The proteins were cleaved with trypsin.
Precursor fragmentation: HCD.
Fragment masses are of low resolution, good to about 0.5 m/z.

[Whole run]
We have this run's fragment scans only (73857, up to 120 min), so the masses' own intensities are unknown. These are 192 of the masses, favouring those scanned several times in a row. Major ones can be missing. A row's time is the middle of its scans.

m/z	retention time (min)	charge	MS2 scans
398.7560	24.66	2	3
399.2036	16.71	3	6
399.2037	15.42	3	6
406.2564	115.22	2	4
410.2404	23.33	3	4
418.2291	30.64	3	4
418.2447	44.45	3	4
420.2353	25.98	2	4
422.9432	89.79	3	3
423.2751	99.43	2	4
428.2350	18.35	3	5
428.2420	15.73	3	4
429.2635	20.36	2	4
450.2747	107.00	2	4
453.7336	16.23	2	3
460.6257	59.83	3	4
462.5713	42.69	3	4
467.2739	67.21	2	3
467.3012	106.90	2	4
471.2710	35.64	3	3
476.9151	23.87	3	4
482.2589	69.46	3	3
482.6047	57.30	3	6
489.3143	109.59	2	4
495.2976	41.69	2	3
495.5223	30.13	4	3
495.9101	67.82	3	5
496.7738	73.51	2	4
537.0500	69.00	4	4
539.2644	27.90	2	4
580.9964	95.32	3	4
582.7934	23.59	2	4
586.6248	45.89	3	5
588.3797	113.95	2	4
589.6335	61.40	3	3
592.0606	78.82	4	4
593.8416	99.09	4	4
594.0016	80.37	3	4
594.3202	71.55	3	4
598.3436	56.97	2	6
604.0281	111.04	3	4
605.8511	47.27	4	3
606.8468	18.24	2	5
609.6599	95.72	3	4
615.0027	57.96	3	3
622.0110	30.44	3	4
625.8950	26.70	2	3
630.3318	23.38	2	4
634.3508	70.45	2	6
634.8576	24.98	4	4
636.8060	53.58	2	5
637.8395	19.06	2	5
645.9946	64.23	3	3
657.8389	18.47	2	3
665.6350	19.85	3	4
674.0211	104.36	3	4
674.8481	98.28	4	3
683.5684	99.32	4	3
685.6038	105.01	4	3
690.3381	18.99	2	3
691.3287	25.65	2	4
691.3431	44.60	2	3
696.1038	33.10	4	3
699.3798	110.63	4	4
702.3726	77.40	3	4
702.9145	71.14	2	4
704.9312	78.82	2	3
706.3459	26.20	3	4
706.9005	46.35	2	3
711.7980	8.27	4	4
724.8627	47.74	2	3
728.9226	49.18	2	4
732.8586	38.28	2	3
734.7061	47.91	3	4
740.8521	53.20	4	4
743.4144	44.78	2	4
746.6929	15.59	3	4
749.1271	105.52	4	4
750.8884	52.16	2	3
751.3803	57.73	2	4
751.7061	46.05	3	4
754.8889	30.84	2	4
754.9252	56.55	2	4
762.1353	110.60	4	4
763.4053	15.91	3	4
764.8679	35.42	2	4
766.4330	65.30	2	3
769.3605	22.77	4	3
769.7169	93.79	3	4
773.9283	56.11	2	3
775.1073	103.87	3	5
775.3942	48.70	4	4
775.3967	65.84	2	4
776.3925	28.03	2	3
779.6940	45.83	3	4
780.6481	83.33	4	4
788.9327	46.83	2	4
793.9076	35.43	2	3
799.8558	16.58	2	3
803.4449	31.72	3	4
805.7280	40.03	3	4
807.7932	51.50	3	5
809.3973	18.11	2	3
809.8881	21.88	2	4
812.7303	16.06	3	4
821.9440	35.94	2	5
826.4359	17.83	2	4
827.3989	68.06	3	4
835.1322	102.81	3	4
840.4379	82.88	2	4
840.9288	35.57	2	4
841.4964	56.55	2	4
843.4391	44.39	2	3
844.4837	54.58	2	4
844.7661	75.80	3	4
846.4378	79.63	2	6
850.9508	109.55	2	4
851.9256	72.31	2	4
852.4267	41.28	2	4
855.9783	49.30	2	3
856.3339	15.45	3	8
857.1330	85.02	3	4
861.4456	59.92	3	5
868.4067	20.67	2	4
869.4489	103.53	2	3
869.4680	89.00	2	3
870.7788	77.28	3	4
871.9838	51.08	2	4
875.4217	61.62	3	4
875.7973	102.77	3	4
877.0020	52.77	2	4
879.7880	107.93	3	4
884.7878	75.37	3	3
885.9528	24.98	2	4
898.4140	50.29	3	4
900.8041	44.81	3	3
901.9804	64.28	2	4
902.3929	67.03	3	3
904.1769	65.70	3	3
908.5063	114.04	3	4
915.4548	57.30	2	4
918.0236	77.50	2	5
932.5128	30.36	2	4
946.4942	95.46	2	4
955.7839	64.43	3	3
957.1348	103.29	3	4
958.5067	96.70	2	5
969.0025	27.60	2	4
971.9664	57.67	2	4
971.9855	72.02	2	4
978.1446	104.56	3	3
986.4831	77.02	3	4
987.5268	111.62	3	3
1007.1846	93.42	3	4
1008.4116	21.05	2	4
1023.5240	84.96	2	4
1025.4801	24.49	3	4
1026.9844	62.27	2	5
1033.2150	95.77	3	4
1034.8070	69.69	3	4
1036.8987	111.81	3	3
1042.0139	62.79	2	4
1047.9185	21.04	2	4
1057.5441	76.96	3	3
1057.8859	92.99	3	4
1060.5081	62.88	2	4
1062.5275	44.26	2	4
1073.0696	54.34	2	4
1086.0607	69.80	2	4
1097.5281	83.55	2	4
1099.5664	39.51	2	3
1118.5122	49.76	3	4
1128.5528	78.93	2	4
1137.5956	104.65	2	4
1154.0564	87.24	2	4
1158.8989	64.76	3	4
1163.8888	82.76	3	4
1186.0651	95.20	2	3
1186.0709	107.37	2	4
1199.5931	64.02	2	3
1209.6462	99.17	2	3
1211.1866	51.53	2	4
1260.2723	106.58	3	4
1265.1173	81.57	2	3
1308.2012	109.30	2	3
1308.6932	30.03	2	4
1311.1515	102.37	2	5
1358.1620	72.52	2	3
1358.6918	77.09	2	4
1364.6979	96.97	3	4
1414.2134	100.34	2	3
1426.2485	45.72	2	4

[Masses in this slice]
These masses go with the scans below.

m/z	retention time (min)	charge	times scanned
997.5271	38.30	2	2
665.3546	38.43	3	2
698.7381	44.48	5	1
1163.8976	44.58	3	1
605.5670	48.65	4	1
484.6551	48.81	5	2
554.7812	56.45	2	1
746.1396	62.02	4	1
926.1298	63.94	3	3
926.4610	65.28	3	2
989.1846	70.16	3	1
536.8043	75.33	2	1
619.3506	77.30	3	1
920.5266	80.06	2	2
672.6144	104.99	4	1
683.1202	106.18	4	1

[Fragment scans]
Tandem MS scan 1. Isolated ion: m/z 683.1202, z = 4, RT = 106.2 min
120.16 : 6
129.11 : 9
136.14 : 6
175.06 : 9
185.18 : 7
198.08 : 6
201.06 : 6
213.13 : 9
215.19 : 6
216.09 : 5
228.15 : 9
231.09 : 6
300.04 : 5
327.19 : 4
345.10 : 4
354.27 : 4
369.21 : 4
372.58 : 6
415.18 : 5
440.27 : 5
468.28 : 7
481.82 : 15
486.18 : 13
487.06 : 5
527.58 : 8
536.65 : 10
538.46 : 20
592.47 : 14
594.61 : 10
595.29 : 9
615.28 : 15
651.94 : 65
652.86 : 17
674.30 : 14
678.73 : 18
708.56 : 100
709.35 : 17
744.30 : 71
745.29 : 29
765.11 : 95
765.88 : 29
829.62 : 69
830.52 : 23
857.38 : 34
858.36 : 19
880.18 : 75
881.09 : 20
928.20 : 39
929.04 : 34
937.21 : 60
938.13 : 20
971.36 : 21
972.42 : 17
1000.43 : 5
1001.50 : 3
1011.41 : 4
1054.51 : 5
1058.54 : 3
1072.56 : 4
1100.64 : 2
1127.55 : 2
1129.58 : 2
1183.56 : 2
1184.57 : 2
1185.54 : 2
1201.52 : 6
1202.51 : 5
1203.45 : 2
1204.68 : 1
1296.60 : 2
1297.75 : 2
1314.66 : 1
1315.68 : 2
Suggested sequence: unassigned

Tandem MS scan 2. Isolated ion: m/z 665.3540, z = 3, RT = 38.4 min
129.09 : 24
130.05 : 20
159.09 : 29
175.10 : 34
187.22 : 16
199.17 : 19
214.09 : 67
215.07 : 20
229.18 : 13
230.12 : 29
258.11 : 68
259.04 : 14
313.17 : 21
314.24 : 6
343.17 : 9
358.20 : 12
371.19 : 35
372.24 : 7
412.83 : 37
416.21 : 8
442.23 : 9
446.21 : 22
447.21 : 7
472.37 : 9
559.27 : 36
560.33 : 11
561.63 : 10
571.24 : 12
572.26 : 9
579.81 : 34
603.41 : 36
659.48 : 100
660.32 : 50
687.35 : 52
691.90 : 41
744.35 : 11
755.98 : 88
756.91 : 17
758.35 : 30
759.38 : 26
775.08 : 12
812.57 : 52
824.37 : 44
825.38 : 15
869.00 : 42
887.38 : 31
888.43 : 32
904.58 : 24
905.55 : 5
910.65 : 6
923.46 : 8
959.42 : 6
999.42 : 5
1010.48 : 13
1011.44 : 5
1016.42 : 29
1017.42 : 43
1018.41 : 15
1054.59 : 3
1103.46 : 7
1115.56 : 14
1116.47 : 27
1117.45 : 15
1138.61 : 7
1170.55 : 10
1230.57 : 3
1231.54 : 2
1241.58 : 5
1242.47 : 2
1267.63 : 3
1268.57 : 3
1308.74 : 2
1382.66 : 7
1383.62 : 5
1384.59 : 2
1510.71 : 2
Suggested sequence: WALLKDEQSVHQIAAER (0.99)
Assignments:
y1: 175.10
y4: 446.21
y5: 559.27
y6: 687.35
y7: 824.37
y7^2+: 412.83
y8: 923.46
y9: 1010.48
y10: 1138.61
y11: 1267.63
y12: 1382.66
y12^2+: 691.90
y13: 1510.71
y13^2+: 755.98
y14^2+: 812.57
y15^2+: 869.00
y15^3+: 579.81
y16^2+: 904.58
y16^3+: 603.41
b2: 258.11
b3: 371.19
b10: 1170.55
b13^2+: 775.08
b16^2+: 910.65
y3-NH3: 358.20
b9-NH3: 1054.59
a2: 230.12
a3: 343.17
p-H2O^3+: 659.48
W immonium: 159.09
b3 isotope: 372.24
y4 isotope: 447.21
y5 isotope: 560.33
y7 isotope: 825.38
y9 isotope: 1011.44
y11 isotope: 1268.57
y12 isotope: 1383.62

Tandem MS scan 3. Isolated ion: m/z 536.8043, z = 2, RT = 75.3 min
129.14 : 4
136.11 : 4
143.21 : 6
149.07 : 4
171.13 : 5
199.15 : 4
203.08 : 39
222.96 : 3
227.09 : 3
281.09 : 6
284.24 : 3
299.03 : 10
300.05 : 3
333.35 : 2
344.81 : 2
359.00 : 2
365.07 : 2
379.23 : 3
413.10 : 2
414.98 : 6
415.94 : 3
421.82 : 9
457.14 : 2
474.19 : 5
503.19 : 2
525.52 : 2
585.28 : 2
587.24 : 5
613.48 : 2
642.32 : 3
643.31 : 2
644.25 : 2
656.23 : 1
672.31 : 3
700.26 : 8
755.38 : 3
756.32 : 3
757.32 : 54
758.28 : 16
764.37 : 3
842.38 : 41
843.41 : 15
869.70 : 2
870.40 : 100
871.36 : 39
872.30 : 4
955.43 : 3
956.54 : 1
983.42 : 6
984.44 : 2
Suggested sequence: DSDRILGILA (0.99)
Assignments:
y7: 755.38
b4: 474.19
b5: 587.24
b6: 700.26
b7: 757.32
b9: 983.42
y3-NH3: 299.03
b4-NH3: 457.14
a6: 672.31
y2 or b2: 203.08
y8 or b8: 870.40
b7 isotope: 758.28
b9 isotope: 984.44

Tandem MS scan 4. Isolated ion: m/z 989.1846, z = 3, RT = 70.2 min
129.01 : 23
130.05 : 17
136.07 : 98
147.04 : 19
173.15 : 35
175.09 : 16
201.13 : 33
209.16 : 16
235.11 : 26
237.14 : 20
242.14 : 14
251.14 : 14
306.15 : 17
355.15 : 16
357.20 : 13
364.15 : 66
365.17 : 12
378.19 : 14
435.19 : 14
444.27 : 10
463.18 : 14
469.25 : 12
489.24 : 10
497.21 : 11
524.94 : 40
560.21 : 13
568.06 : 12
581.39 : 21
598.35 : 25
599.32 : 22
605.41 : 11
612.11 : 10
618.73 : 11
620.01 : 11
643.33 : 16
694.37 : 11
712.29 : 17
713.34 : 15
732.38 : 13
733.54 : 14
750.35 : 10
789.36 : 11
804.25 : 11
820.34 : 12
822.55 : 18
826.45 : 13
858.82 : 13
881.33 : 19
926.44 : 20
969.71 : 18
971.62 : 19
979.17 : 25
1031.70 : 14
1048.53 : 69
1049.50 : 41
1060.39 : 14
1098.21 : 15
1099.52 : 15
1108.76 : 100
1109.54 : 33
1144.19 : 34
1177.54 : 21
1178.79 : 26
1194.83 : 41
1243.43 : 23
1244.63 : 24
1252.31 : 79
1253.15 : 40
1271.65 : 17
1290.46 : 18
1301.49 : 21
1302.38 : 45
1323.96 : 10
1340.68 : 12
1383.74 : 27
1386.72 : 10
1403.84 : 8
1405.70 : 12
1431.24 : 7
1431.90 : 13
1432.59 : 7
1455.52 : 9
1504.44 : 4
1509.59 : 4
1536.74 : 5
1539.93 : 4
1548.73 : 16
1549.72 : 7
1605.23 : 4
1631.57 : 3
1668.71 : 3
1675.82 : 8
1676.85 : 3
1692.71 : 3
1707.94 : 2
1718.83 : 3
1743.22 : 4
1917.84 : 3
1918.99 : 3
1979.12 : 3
Suggested sequence: SLYVDTAPMRGQIQDIEPEQIHLAIK (0.99)
Assignments:
y1: 147.04
y4: 444.27
y5: 581.39
y6: 694.37
y7: 822.55
y9: 1048.53
y9^2+: 524.94
y10: 1177.54
y12: 1405.70
y18^2+: 1060.39
y19^2+: 1108.76
y20^2+: 1144.19
y21^2+: 1194.83
y22^2+: 1252.31
b2: 201.13
b3: 364.15
b4: 463.18
b7: 750.35
b10^2+: 568.06
b13: 1432.59
b15: 1675.82
b17: 1917.84
y1-H2O: 129.01
y2-H2O: 242.14
y19-H2O^2+: 1099.52
b5-H2O: 560.21
b7-H2O: 732.38
a2: 173.15
a4: 435.19
Y immonium: 136.07
b3 isotope: 365.17
y9 isotope: 1049.50
b15 isotope: 1676.85
b17 isotope: 1918.99

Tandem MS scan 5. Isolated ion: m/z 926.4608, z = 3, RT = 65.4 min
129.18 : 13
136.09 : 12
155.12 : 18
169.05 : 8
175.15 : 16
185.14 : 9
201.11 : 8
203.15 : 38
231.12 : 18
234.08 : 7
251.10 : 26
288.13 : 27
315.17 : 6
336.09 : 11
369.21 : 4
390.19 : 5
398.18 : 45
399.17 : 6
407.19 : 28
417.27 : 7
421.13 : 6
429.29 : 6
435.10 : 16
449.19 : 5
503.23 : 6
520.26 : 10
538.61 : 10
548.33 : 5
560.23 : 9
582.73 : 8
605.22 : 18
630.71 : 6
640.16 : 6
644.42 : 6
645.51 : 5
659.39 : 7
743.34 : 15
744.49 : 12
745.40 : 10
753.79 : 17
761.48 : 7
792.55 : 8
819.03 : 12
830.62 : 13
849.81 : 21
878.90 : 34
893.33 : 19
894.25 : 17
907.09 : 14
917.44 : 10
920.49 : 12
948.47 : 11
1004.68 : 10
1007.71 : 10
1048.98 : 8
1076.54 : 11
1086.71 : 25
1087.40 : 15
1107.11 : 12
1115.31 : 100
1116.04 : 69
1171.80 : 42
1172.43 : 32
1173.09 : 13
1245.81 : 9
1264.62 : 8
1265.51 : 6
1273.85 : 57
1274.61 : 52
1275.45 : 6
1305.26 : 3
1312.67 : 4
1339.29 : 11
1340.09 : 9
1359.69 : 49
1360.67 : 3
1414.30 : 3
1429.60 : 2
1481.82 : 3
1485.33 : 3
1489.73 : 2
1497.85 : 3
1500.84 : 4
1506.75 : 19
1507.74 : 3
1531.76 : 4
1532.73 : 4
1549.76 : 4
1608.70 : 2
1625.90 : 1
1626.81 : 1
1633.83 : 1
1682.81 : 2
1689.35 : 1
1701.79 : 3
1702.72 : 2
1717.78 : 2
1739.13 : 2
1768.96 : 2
Suggested sequence: VMGFIGGTSDRPAPISDKEVDAIMN[+0.9840]R (0.98)
Assignments:
y1: 175.15
y3: 421.13
y8: 948.47
y9: 1076.54
y16^2+: 907.09
y21^2+: 1115.31
y22^2+: 1171.80
y23^2+: 1245.81
y24^2+: 1273.85
y24^3+: 849.81
b2: 231.12
b3: 288.13
b4: 435.10
b5: 548.33
b17: 1701.79
b15-H2O: 1481.82
a2: 203.15
a4: 407.19
a5: 520.26
y5 or b6: 605.22
y20^2+ or b21^2+: 1087.40
p-H2O^3+: 920.49
b17 isotope: 1702.72

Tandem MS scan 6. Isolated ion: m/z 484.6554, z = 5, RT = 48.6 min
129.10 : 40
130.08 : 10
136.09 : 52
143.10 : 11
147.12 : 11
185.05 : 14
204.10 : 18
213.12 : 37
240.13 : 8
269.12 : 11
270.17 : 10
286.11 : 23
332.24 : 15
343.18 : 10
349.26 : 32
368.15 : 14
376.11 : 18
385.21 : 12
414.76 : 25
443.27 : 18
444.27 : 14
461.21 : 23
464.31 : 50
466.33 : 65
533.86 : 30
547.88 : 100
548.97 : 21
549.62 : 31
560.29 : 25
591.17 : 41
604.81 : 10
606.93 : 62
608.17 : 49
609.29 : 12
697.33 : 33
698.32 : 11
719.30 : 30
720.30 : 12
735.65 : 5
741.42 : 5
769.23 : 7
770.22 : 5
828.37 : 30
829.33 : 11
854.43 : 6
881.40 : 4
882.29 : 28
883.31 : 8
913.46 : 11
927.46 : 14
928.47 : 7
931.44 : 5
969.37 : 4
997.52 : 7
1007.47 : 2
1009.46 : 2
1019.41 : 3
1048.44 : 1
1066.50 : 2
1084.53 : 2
Suggested sequence: RDATFKPDYLDGLVMHVEKGK (0.99)
Assignments:
y1: 147.12
y2: 204.10
y3: 332.24
y4: 461.21
y5: 560.29
y6: 697.33
y6^2+: 349.26
y7: 828.37
y7^2+: 414.76
y8: 927.46
y8^2+: 464.31
y10^2+: 549.62
y11^2+: 606.93
b3: 343.18
b5: 591.17
b6: 719.30
b8: 931.44
b8^2+: 466.33
b9^2+: 547.88
b8-H2O: 913.46
a1: 129.10
a9: 1066.50
Y immonium: 136.09
y6 isotope: 698.32
b6 isotope: 720.30
y7 isotope: 829.33
y8 isotope: 928.47

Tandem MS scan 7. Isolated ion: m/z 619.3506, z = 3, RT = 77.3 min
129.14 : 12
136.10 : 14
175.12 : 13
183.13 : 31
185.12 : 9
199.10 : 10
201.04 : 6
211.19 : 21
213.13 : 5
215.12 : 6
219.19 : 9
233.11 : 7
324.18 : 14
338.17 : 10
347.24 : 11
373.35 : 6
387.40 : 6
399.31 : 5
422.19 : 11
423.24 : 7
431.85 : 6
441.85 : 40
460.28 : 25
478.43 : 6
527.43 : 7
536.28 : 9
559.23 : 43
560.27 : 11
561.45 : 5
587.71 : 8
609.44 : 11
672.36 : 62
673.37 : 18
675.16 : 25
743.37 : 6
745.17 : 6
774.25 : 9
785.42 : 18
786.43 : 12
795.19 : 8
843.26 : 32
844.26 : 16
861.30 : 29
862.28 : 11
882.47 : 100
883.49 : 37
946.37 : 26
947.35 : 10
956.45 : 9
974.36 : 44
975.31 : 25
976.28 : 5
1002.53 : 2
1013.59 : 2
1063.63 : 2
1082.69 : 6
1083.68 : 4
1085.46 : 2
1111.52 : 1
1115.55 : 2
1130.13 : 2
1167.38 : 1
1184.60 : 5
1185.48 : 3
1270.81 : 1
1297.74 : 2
Suggested sequence: W[+15.9949]RSNDVSLPILVLTAR (0.70) or something else (0.30)
Assignments:
y1: 175.12
y3: 347.24
y4: 460.28
y5: 559.23
y6: 672.36
y7: 785.42
y8: 882.47
y8^2+: 441.85
y10: 1082.69
b5: 675.16
b5^2+: 338.17
b6: 774.25
b7: 861.30
b8: 974.36
b9^2+: 536.28
b10: 1184.60
b11: 1297.74
b7-H2O: 843.26
b8-H2O: 956.45
y6 isotope: 673.37
b7 isotope: 862.28
y8 isotope: 883.49
b8 isotope: 975.31
y10 isotope: 1083.68
b10 isotope: 1185.48

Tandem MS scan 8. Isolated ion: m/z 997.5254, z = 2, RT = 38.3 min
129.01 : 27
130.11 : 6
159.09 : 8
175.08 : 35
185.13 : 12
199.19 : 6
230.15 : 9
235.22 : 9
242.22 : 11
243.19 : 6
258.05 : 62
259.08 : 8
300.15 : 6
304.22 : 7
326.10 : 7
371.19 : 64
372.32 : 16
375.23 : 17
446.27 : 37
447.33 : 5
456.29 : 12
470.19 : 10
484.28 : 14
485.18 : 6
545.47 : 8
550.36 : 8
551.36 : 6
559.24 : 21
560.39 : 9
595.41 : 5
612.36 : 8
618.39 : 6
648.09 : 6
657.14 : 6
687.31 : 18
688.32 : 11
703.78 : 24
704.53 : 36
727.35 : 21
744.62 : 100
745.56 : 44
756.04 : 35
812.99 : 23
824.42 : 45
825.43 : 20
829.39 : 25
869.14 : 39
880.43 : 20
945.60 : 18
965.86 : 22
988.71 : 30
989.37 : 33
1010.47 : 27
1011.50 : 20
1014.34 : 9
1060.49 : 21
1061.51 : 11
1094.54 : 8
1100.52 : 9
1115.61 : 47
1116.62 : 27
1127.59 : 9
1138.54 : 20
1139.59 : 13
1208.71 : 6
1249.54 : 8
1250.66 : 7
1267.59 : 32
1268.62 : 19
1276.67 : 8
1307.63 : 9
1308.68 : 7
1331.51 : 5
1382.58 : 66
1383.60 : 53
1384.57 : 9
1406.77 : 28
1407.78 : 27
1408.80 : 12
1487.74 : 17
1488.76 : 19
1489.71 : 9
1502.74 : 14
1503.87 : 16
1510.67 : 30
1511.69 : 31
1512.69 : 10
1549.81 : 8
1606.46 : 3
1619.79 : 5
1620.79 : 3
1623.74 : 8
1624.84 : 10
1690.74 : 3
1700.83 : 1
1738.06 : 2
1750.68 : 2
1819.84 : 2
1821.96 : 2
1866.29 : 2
Same neutral mass as scan 2, at another charge and at about the same time. Recurring here: scan 2's y7, y9, y10, y11, y12, y13, y13^2+ and y15^2+.
Suggested sequence: WALLKDEQSVHQIAAER (0.99)
Assignments:
y1: 175.08
y2: 304.22
y3: 375.23
y4: 446.27
y5: 559.24
y6: 687.31
y7: 824.42
y9: 1010.47
y10: 1138.54
y11: 1267.59
y12: 1382.58
y13: 1510.67
y13^2+: 756.04
y14: 1623.74
y15^2+: 869.14
b2: 258.05
b3: 371.19
b4: 484.28
b5: 612.36
b6: 727.35
b11: 1307.63
b14: 1619.79
b15: 1690.74
b16: 1819.84
y11-H2O: 1249.54
b5-NH3: 595.41
a2: 230.15
a4: 456.29
p-H2O^2+: 988.71
p-NH3^2+: 989.37
b3 isotope: 372.32
y4 isotope: 447.33
b4 isotope: 485.18
y5 isotope: 560.39
y7 isotope: 825.43
y9 isotope: 1011.50
y10 isotope: 1139.59
y11 isotope: 1268.62
b11 isotope: 1308.68
y12 isotope: 1383.60
y13 isotope: 1511.69
b14 isotope: 1620.79
y14 isotope: 1624.84

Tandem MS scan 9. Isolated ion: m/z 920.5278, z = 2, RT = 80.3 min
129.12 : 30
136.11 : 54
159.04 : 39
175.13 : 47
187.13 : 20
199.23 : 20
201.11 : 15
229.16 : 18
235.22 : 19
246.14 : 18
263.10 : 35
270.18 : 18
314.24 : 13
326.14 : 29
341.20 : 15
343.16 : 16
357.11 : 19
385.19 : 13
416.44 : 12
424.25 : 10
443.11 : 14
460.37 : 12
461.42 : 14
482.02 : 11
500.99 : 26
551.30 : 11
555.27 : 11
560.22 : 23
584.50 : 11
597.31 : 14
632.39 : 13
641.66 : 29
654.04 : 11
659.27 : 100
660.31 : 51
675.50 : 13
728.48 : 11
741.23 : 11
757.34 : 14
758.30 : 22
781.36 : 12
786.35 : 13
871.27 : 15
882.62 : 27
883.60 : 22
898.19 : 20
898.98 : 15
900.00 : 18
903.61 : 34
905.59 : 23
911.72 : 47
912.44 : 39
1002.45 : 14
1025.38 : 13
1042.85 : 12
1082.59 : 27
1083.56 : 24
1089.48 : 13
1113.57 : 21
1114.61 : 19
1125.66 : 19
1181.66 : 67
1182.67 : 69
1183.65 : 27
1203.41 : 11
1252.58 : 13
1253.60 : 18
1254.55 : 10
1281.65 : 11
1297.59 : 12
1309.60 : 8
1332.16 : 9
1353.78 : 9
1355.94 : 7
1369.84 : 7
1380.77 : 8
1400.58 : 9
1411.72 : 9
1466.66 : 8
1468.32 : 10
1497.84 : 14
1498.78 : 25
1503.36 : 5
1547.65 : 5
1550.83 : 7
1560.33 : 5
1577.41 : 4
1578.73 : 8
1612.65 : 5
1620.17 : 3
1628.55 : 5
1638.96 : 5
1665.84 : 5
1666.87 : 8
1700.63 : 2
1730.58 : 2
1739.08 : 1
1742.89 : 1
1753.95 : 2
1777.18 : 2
Suggested sequence: WRSNDVSLPILVLTAR (0.99)
Assignments:
y1: 175.13
y2: 246.14
y4: 460.37
y8: 882.62
y10: 1082.59
y11: 1181.66
y14: 1497.84
b2: 343.16
b5: 659.27
b6: 758.30
b11: 1281.65
b12: 1380.77
b15: 1665.84
y2-NH3: 229.16
b2-NH3: 326.14
b6-NH3: 741.23
p-H2O^2+: 911.72
p-NH3^2+: 912.44
b5 isotope: 660.31

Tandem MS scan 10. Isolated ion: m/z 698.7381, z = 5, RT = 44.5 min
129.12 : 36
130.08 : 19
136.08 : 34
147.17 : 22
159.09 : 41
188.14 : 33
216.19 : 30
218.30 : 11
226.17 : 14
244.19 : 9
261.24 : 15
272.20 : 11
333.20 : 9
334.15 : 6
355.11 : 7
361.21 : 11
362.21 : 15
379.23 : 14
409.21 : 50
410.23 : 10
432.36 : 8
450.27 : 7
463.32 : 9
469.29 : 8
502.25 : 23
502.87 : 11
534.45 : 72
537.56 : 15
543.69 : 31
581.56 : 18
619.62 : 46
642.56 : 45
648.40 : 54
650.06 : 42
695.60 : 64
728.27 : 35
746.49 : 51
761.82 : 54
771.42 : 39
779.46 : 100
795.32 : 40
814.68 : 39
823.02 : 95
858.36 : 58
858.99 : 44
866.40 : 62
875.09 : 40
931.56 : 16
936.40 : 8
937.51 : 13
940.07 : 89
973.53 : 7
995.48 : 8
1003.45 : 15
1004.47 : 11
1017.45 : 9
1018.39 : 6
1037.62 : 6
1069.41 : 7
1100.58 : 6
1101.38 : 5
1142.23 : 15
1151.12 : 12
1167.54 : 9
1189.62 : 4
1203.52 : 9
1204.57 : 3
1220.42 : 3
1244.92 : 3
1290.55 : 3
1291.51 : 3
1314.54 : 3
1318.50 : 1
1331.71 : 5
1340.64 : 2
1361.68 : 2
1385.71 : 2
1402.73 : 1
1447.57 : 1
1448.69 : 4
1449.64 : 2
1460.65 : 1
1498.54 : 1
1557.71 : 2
Suggested sequence: RHDPDEADRALQSHLNSVSATWHAFGQTTNK (0.99)
Assignments:
y1: 147.17
y2: 261.24
y3: 362.21
y4: 463.32
y6: 648.40
y7: 795.32
y8: 866.40
y9: 1003.45
y9^2+: 502.25
y10: 1189.62
y11: 1290.55
y12: 1361.68
y13: 1448.69
y16^2+: 875.09
y17^2+: 931.56
y27^3+: 995.48
b3: 409.21
b8: 936.40
b13^2+: 746.49
b15^3+: 581.56
b16^3+: 619.62
b20^2+: 1100.58
b21^2+: 1151.12
y2-NH3: 244.19
b21-H2O^2+: 1142.23
a1 or y1-H2O: 129.12
W immonium: 159.09
b3 isotope: 410.23
y9 isotope: 1004.47
y11 isotope: 1291.51
y13 isotope: 1449.64

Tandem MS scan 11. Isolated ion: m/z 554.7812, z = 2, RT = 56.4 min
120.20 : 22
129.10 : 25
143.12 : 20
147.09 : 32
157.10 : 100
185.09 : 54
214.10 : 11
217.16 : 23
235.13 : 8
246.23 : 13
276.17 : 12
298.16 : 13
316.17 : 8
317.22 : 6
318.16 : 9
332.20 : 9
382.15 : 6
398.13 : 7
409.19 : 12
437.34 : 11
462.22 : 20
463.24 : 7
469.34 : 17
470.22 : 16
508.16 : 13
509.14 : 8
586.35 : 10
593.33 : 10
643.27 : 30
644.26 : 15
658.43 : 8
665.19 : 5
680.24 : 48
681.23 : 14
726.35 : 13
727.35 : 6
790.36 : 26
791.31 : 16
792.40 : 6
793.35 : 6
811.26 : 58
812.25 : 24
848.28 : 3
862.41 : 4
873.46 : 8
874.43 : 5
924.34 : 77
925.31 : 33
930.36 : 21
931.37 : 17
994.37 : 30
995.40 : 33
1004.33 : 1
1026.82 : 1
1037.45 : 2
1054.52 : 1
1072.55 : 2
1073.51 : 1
Suggested sequence: AIIMSMWEK (0.99)
Assignments:
y1: 147.09
y2: 276.17
y3: 462.22
y4: 593.33
y5: 680.24
y6: 811.26
y7: 924.34
y8: 1037.45
b2: 185.09
b3: 298.16
y1-H2O: 129.10
a2: 157.10
y3 isotope: 463.24
y5 isotope: 681.23
y6 isotope: 812.25
y7 isotope: 925.31

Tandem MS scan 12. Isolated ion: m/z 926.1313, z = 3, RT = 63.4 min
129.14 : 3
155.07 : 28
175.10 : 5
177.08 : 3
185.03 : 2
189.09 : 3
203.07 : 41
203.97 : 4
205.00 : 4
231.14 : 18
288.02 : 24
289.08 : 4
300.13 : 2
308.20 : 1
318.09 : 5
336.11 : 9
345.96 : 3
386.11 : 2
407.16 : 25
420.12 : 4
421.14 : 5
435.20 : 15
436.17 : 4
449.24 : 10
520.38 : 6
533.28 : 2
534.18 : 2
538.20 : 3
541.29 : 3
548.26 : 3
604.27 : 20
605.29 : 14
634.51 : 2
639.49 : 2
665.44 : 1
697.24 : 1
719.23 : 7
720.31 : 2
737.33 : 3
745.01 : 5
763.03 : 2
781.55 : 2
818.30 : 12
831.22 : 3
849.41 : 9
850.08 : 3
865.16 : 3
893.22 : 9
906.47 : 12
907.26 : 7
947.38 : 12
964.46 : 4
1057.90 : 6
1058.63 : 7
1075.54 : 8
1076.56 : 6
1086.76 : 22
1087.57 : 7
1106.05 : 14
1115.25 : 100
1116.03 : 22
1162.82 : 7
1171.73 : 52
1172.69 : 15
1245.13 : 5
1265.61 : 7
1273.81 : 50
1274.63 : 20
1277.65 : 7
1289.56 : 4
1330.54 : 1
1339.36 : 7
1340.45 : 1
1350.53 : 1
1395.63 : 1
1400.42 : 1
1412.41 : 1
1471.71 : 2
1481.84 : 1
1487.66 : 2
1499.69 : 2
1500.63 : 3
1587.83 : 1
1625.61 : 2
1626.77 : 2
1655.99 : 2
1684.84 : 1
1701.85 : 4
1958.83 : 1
Compared with scan 5, this peptide measures about 0.99 Da lighter. Recurring here: that scan's b4, b5, b17, y1, y21^2+, y22^2+, y24^2+ and y24^3+.
Suggested sequence: VMGFIGGTSDRPAPISDKEVDAIMNR (0.99)
Assignments:
y1: 175.10
y3: 420.12
y4: 533.28
y5: 604.27
y6: 719.23
y7: 818.30
y9: 1075.54
y9^2+: 538.20
y11: 1277.65
y11^2+: 639.49
y13: 1487.66
y17^2+: 964.46
y19^2+: 1057.90
y20^2+: 1086.76
y21^2+: 1115.25
y22^2+: 1171.73
y24^2+: 1273.81
y24^3+: 849.41
y25^2+: 1339.36
y25^3+: 893.22
b2: 231.14
b3: 288.02
b4: 435.20
b5: 548.26
b13: 1289.56
b15: 1499.69
b17: 1701.85
b19: 1958.83
y21-H2O^2+: 1106.05
a2: 203.07
a4: 407.16
y16^2+ or b18-H2O^2+: 906.47
y8 or b10-H2O: 947.38
b4 isotope: 436.17
y6 isotope: 720.31
y9 isotope: 1076.56

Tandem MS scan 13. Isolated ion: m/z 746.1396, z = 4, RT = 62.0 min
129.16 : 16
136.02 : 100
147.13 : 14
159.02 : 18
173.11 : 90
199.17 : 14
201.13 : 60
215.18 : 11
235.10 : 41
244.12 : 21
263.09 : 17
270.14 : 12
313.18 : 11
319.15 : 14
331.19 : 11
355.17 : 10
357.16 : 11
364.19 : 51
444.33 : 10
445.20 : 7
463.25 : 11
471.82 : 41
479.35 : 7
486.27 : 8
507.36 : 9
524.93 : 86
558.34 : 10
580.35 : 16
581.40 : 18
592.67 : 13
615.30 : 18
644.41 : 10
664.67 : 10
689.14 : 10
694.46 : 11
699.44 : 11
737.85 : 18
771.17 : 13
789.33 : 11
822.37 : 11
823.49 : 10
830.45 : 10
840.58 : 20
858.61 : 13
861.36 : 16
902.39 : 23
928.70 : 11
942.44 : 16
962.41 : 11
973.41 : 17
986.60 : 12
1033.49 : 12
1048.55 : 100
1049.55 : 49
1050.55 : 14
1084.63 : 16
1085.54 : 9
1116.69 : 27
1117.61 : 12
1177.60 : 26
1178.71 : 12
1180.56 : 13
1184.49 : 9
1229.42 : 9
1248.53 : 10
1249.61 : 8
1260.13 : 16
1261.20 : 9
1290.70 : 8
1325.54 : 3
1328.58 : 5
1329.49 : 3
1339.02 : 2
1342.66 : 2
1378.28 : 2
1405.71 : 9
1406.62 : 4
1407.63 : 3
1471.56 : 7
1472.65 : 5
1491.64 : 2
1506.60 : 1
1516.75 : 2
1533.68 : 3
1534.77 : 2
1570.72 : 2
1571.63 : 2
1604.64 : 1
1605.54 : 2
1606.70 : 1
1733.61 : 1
Relative to scan 4, this peptide measures about 16.00 Da heavier. Shared peaks include scan 4's y4, y5, y6, y7, y9, y9^2+, y10 and y12. Moved by the same mass, divided by the ion's charge: that scan's y19^2+ to 1116.69, y22^2+ to 1260.13.
Suggested sequence: SLYVDTAPM[+15.9949]RGQIQDIEPEQIHLAIK (0.99)
Assignments:
y1: 147.13
y3: 331.19
y4: 444.33
y5: 581.40
y6: 694.46
y7: 822.37
y9: 1048.55
y9^2+: 524.93
y10: 1177.60
y11: 1290.70
y12: 1405.71
y13: 1533.68
y15^3+: 592.67
y19^2+: 1116.69
y22^2+: 1260.13
y22^3+: 840.58
b2: 201.13
b3: 364.19
b4: 463.25
b14^2+: 789.33
y1-H2O: 129.16
y3-H2O: 313.18
a2: 173.11
Y immonium: 136.02
y9 isotope: 1049.55
y10 isotope: 1178.71
y12 isotope: 1406.62
y13 isotope: 1534.77

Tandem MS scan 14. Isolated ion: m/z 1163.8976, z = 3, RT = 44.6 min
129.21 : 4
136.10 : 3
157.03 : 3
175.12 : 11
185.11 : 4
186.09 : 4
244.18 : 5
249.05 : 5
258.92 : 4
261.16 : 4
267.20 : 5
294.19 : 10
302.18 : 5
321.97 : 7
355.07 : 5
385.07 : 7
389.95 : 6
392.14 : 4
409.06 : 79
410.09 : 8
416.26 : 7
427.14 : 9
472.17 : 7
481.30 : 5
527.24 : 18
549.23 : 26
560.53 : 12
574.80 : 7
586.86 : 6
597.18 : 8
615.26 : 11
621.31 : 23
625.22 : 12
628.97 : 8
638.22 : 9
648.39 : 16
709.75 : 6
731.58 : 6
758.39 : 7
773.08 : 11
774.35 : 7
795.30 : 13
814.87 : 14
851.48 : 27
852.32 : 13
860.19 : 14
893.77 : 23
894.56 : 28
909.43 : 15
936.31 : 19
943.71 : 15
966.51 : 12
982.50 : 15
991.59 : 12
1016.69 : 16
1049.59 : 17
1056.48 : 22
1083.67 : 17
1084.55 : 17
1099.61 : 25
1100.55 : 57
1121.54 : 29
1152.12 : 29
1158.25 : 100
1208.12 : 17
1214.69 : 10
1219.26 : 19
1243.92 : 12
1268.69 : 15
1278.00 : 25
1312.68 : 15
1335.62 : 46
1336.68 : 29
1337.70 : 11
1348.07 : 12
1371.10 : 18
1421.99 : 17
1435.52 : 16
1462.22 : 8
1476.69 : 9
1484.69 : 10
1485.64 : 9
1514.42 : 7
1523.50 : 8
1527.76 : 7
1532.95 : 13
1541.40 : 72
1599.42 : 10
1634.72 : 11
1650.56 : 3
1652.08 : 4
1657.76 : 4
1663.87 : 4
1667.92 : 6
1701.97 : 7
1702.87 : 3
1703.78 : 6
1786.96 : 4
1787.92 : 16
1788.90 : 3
The same neutral mass as scan 10, at another charge and at about the same time. Recurring here: scan 10's b3, b8, b20^2+, y2, y6 and y7.
Suggested sequence: RHDPDEADRALQSHLNSVSATWHAFGQTTNK (0.99)
Assignments:
y2: 261.16
y6: 648.39
y7: 795.30
y14^2+: 774.35
y15: 1634.72
y23^2+: 1278.00
y24^2+: 1335.62
y25^2+: 1371.10
y26^2+: 1435.52
y28^2+: 1541.40
b2: 294.19
b3: 409.06
b5: 621.31
b8: 936.31
b14^2+: 814.87
b20^2+: 1100.55
b22^2+: 1243.92
b23^2+: 1312.68
b24^2+: 1348.07
b25^2+: 1421.99
b27^2+: 1514.42
y2-NH3: 244.18
y23-H2O^2+: 1268.69
b3-NH3: 392.14
p-H2O^3+: 1158.25
b3 isotope: 410.09

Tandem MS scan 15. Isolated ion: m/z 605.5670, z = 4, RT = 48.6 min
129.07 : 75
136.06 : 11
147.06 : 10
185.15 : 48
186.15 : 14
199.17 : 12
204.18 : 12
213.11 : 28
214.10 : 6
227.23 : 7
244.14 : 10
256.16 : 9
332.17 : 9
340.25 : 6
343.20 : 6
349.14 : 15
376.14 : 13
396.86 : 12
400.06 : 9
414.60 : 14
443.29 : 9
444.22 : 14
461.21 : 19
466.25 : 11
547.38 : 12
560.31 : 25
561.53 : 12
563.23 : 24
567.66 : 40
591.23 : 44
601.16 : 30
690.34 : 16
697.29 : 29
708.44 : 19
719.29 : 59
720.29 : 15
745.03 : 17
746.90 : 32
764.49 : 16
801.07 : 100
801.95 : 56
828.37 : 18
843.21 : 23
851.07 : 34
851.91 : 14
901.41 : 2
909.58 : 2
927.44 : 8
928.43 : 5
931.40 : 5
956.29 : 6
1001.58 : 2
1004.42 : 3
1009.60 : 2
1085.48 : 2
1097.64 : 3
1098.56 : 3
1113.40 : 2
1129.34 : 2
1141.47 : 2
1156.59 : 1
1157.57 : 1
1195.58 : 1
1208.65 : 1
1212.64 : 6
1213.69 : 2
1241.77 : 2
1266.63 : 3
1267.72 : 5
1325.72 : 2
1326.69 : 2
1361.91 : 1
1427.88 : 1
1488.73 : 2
The same neutral mass as scan 6, at another charge and at about the same time. Shared peaks include that scan's y3, y4, y5, y6, y6^2+, y7, y7^2+ and y8.
Suggested sequence: RDATFKPDYLDGLVMHVEKGK (0.99)
Assignments:
y1: 147.06
y2: 204.18
y3: 332.17
y4: 461.21
y5: 560.31
y6: 697.29
y6^2+: 349.14
y7: 828.37
y7^2+: 414.60
y8: 927.44
y10: 1097.64
y11: 1212.64
y12: 1325.72
y13: 1488.73
y13^2+: 745.03
y15^2+: 851.07
y15^3+: 567.66
b3: 343.20
b5: 591.23
b6: 719.29
b8: 931.40
b8^2+: 466.25
b12^2+: 690.34
b13^2+: 746.90
y4-H2O: 443.29
y8-H2O: 909.58
a2: 244.14
a5: 563.23
a1 or y1-H2O: 129.07
b4 or y4-NH3: 444.22
p-H2O^4+: 601.16
Y immonium: 136.06
b6 isotope: 720.29
y8 isotope: 928.43
y10 isotope: 1098.56
y11 isotope: 1213.69

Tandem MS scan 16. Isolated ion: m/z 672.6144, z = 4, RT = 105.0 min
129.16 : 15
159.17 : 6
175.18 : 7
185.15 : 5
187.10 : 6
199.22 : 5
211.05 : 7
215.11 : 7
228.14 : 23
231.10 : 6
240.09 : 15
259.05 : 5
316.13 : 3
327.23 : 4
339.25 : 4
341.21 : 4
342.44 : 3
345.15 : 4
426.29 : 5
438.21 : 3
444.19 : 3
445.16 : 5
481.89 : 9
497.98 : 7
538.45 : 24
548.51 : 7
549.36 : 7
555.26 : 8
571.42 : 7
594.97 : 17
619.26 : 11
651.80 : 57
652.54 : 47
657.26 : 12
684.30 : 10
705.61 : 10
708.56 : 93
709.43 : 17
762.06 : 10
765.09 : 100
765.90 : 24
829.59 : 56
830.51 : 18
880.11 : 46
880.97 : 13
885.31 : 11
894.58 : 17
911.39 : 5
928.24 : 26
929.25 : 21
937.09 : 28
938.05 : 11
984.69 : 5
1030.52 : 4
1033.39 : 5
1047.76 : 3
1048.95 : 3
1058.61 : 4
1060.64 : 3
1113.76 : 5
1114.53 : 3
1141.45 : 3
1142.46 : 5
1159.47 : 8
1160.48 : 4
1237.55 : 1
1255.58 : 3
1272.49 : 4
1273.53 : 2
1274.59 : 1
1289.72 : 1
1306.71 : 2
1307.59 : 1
Suggested sequence: EKSVEELNTELLNLLREQFNLR (0.99)
Assignments:
y1: 175.18
y5^2+: 339.25
y7^2+: 481.89
y8^2+: 538.45
y9^2+: 594.97
y10^2+: 651.80
y11^2+: 708.56
y12^2+: 765.09
y13^2+: 829.59
y14^2+: 880.11
y15^2+: 937.09
b3: 345.15
b4: 444.19
b9: 1030.52
b10: 1159.47
b11: 1272.49
y15-H2O^2+: 928.24
b2-H2O: 240.09
b3-H2O: 327.23
b4-H2O: 426.29
b5-H2O: 555.26
b8-H2O: 911.39
b10-H2O: 1141.45
b10-NH3: 1142.46
b11-NH3: 1255.58
b6-H2O or b12-H2O^2+: 684.30
b10 isotope: 1160.48
b11 isotope: 1273.53

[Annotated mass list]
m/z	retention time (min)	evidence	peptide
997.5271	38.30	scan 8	WALLKDEQSVHQIAAER
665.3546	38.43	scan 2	WALLKDEQSVHQIAAER
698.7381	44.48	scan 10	RHDPDEADRALQSHLNSVSATWHAFGQTTNK
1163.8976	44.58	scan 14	RHDPDEADRALQSHLNSVSATWHAFGQTTNK
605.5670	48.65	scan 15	RDATFKPDYLDGLVMHVEKGK
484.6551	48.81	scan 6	RDATFKPDYLDGLVMHVEKGK
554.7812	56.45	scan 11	AIIMSMWEK
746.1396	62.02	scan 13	SLYVDTAPM[+15.9949]RGQIQDIEPEQIHLAIK
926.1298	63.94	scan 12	VMGFIGGTSDRPAPISDKEVDAIMNR
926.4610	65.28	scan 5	VMGFIGGTSDRPAPISDKEVDAIMN[+0.9840]R
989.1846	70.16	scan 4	SLYVDTAPMRGQIQDIEPEQIHLAIK
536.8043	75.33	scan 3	DSDRILGILA
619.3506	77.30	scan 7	W[+15.9949]RSNDVSLPILVLTAR (uncertain)
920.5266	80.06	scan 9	WRSNDVSLPILVLTAR
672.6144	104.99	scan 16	EKSVEELNTELLNLLREQFNLR
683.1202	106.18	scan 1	unknown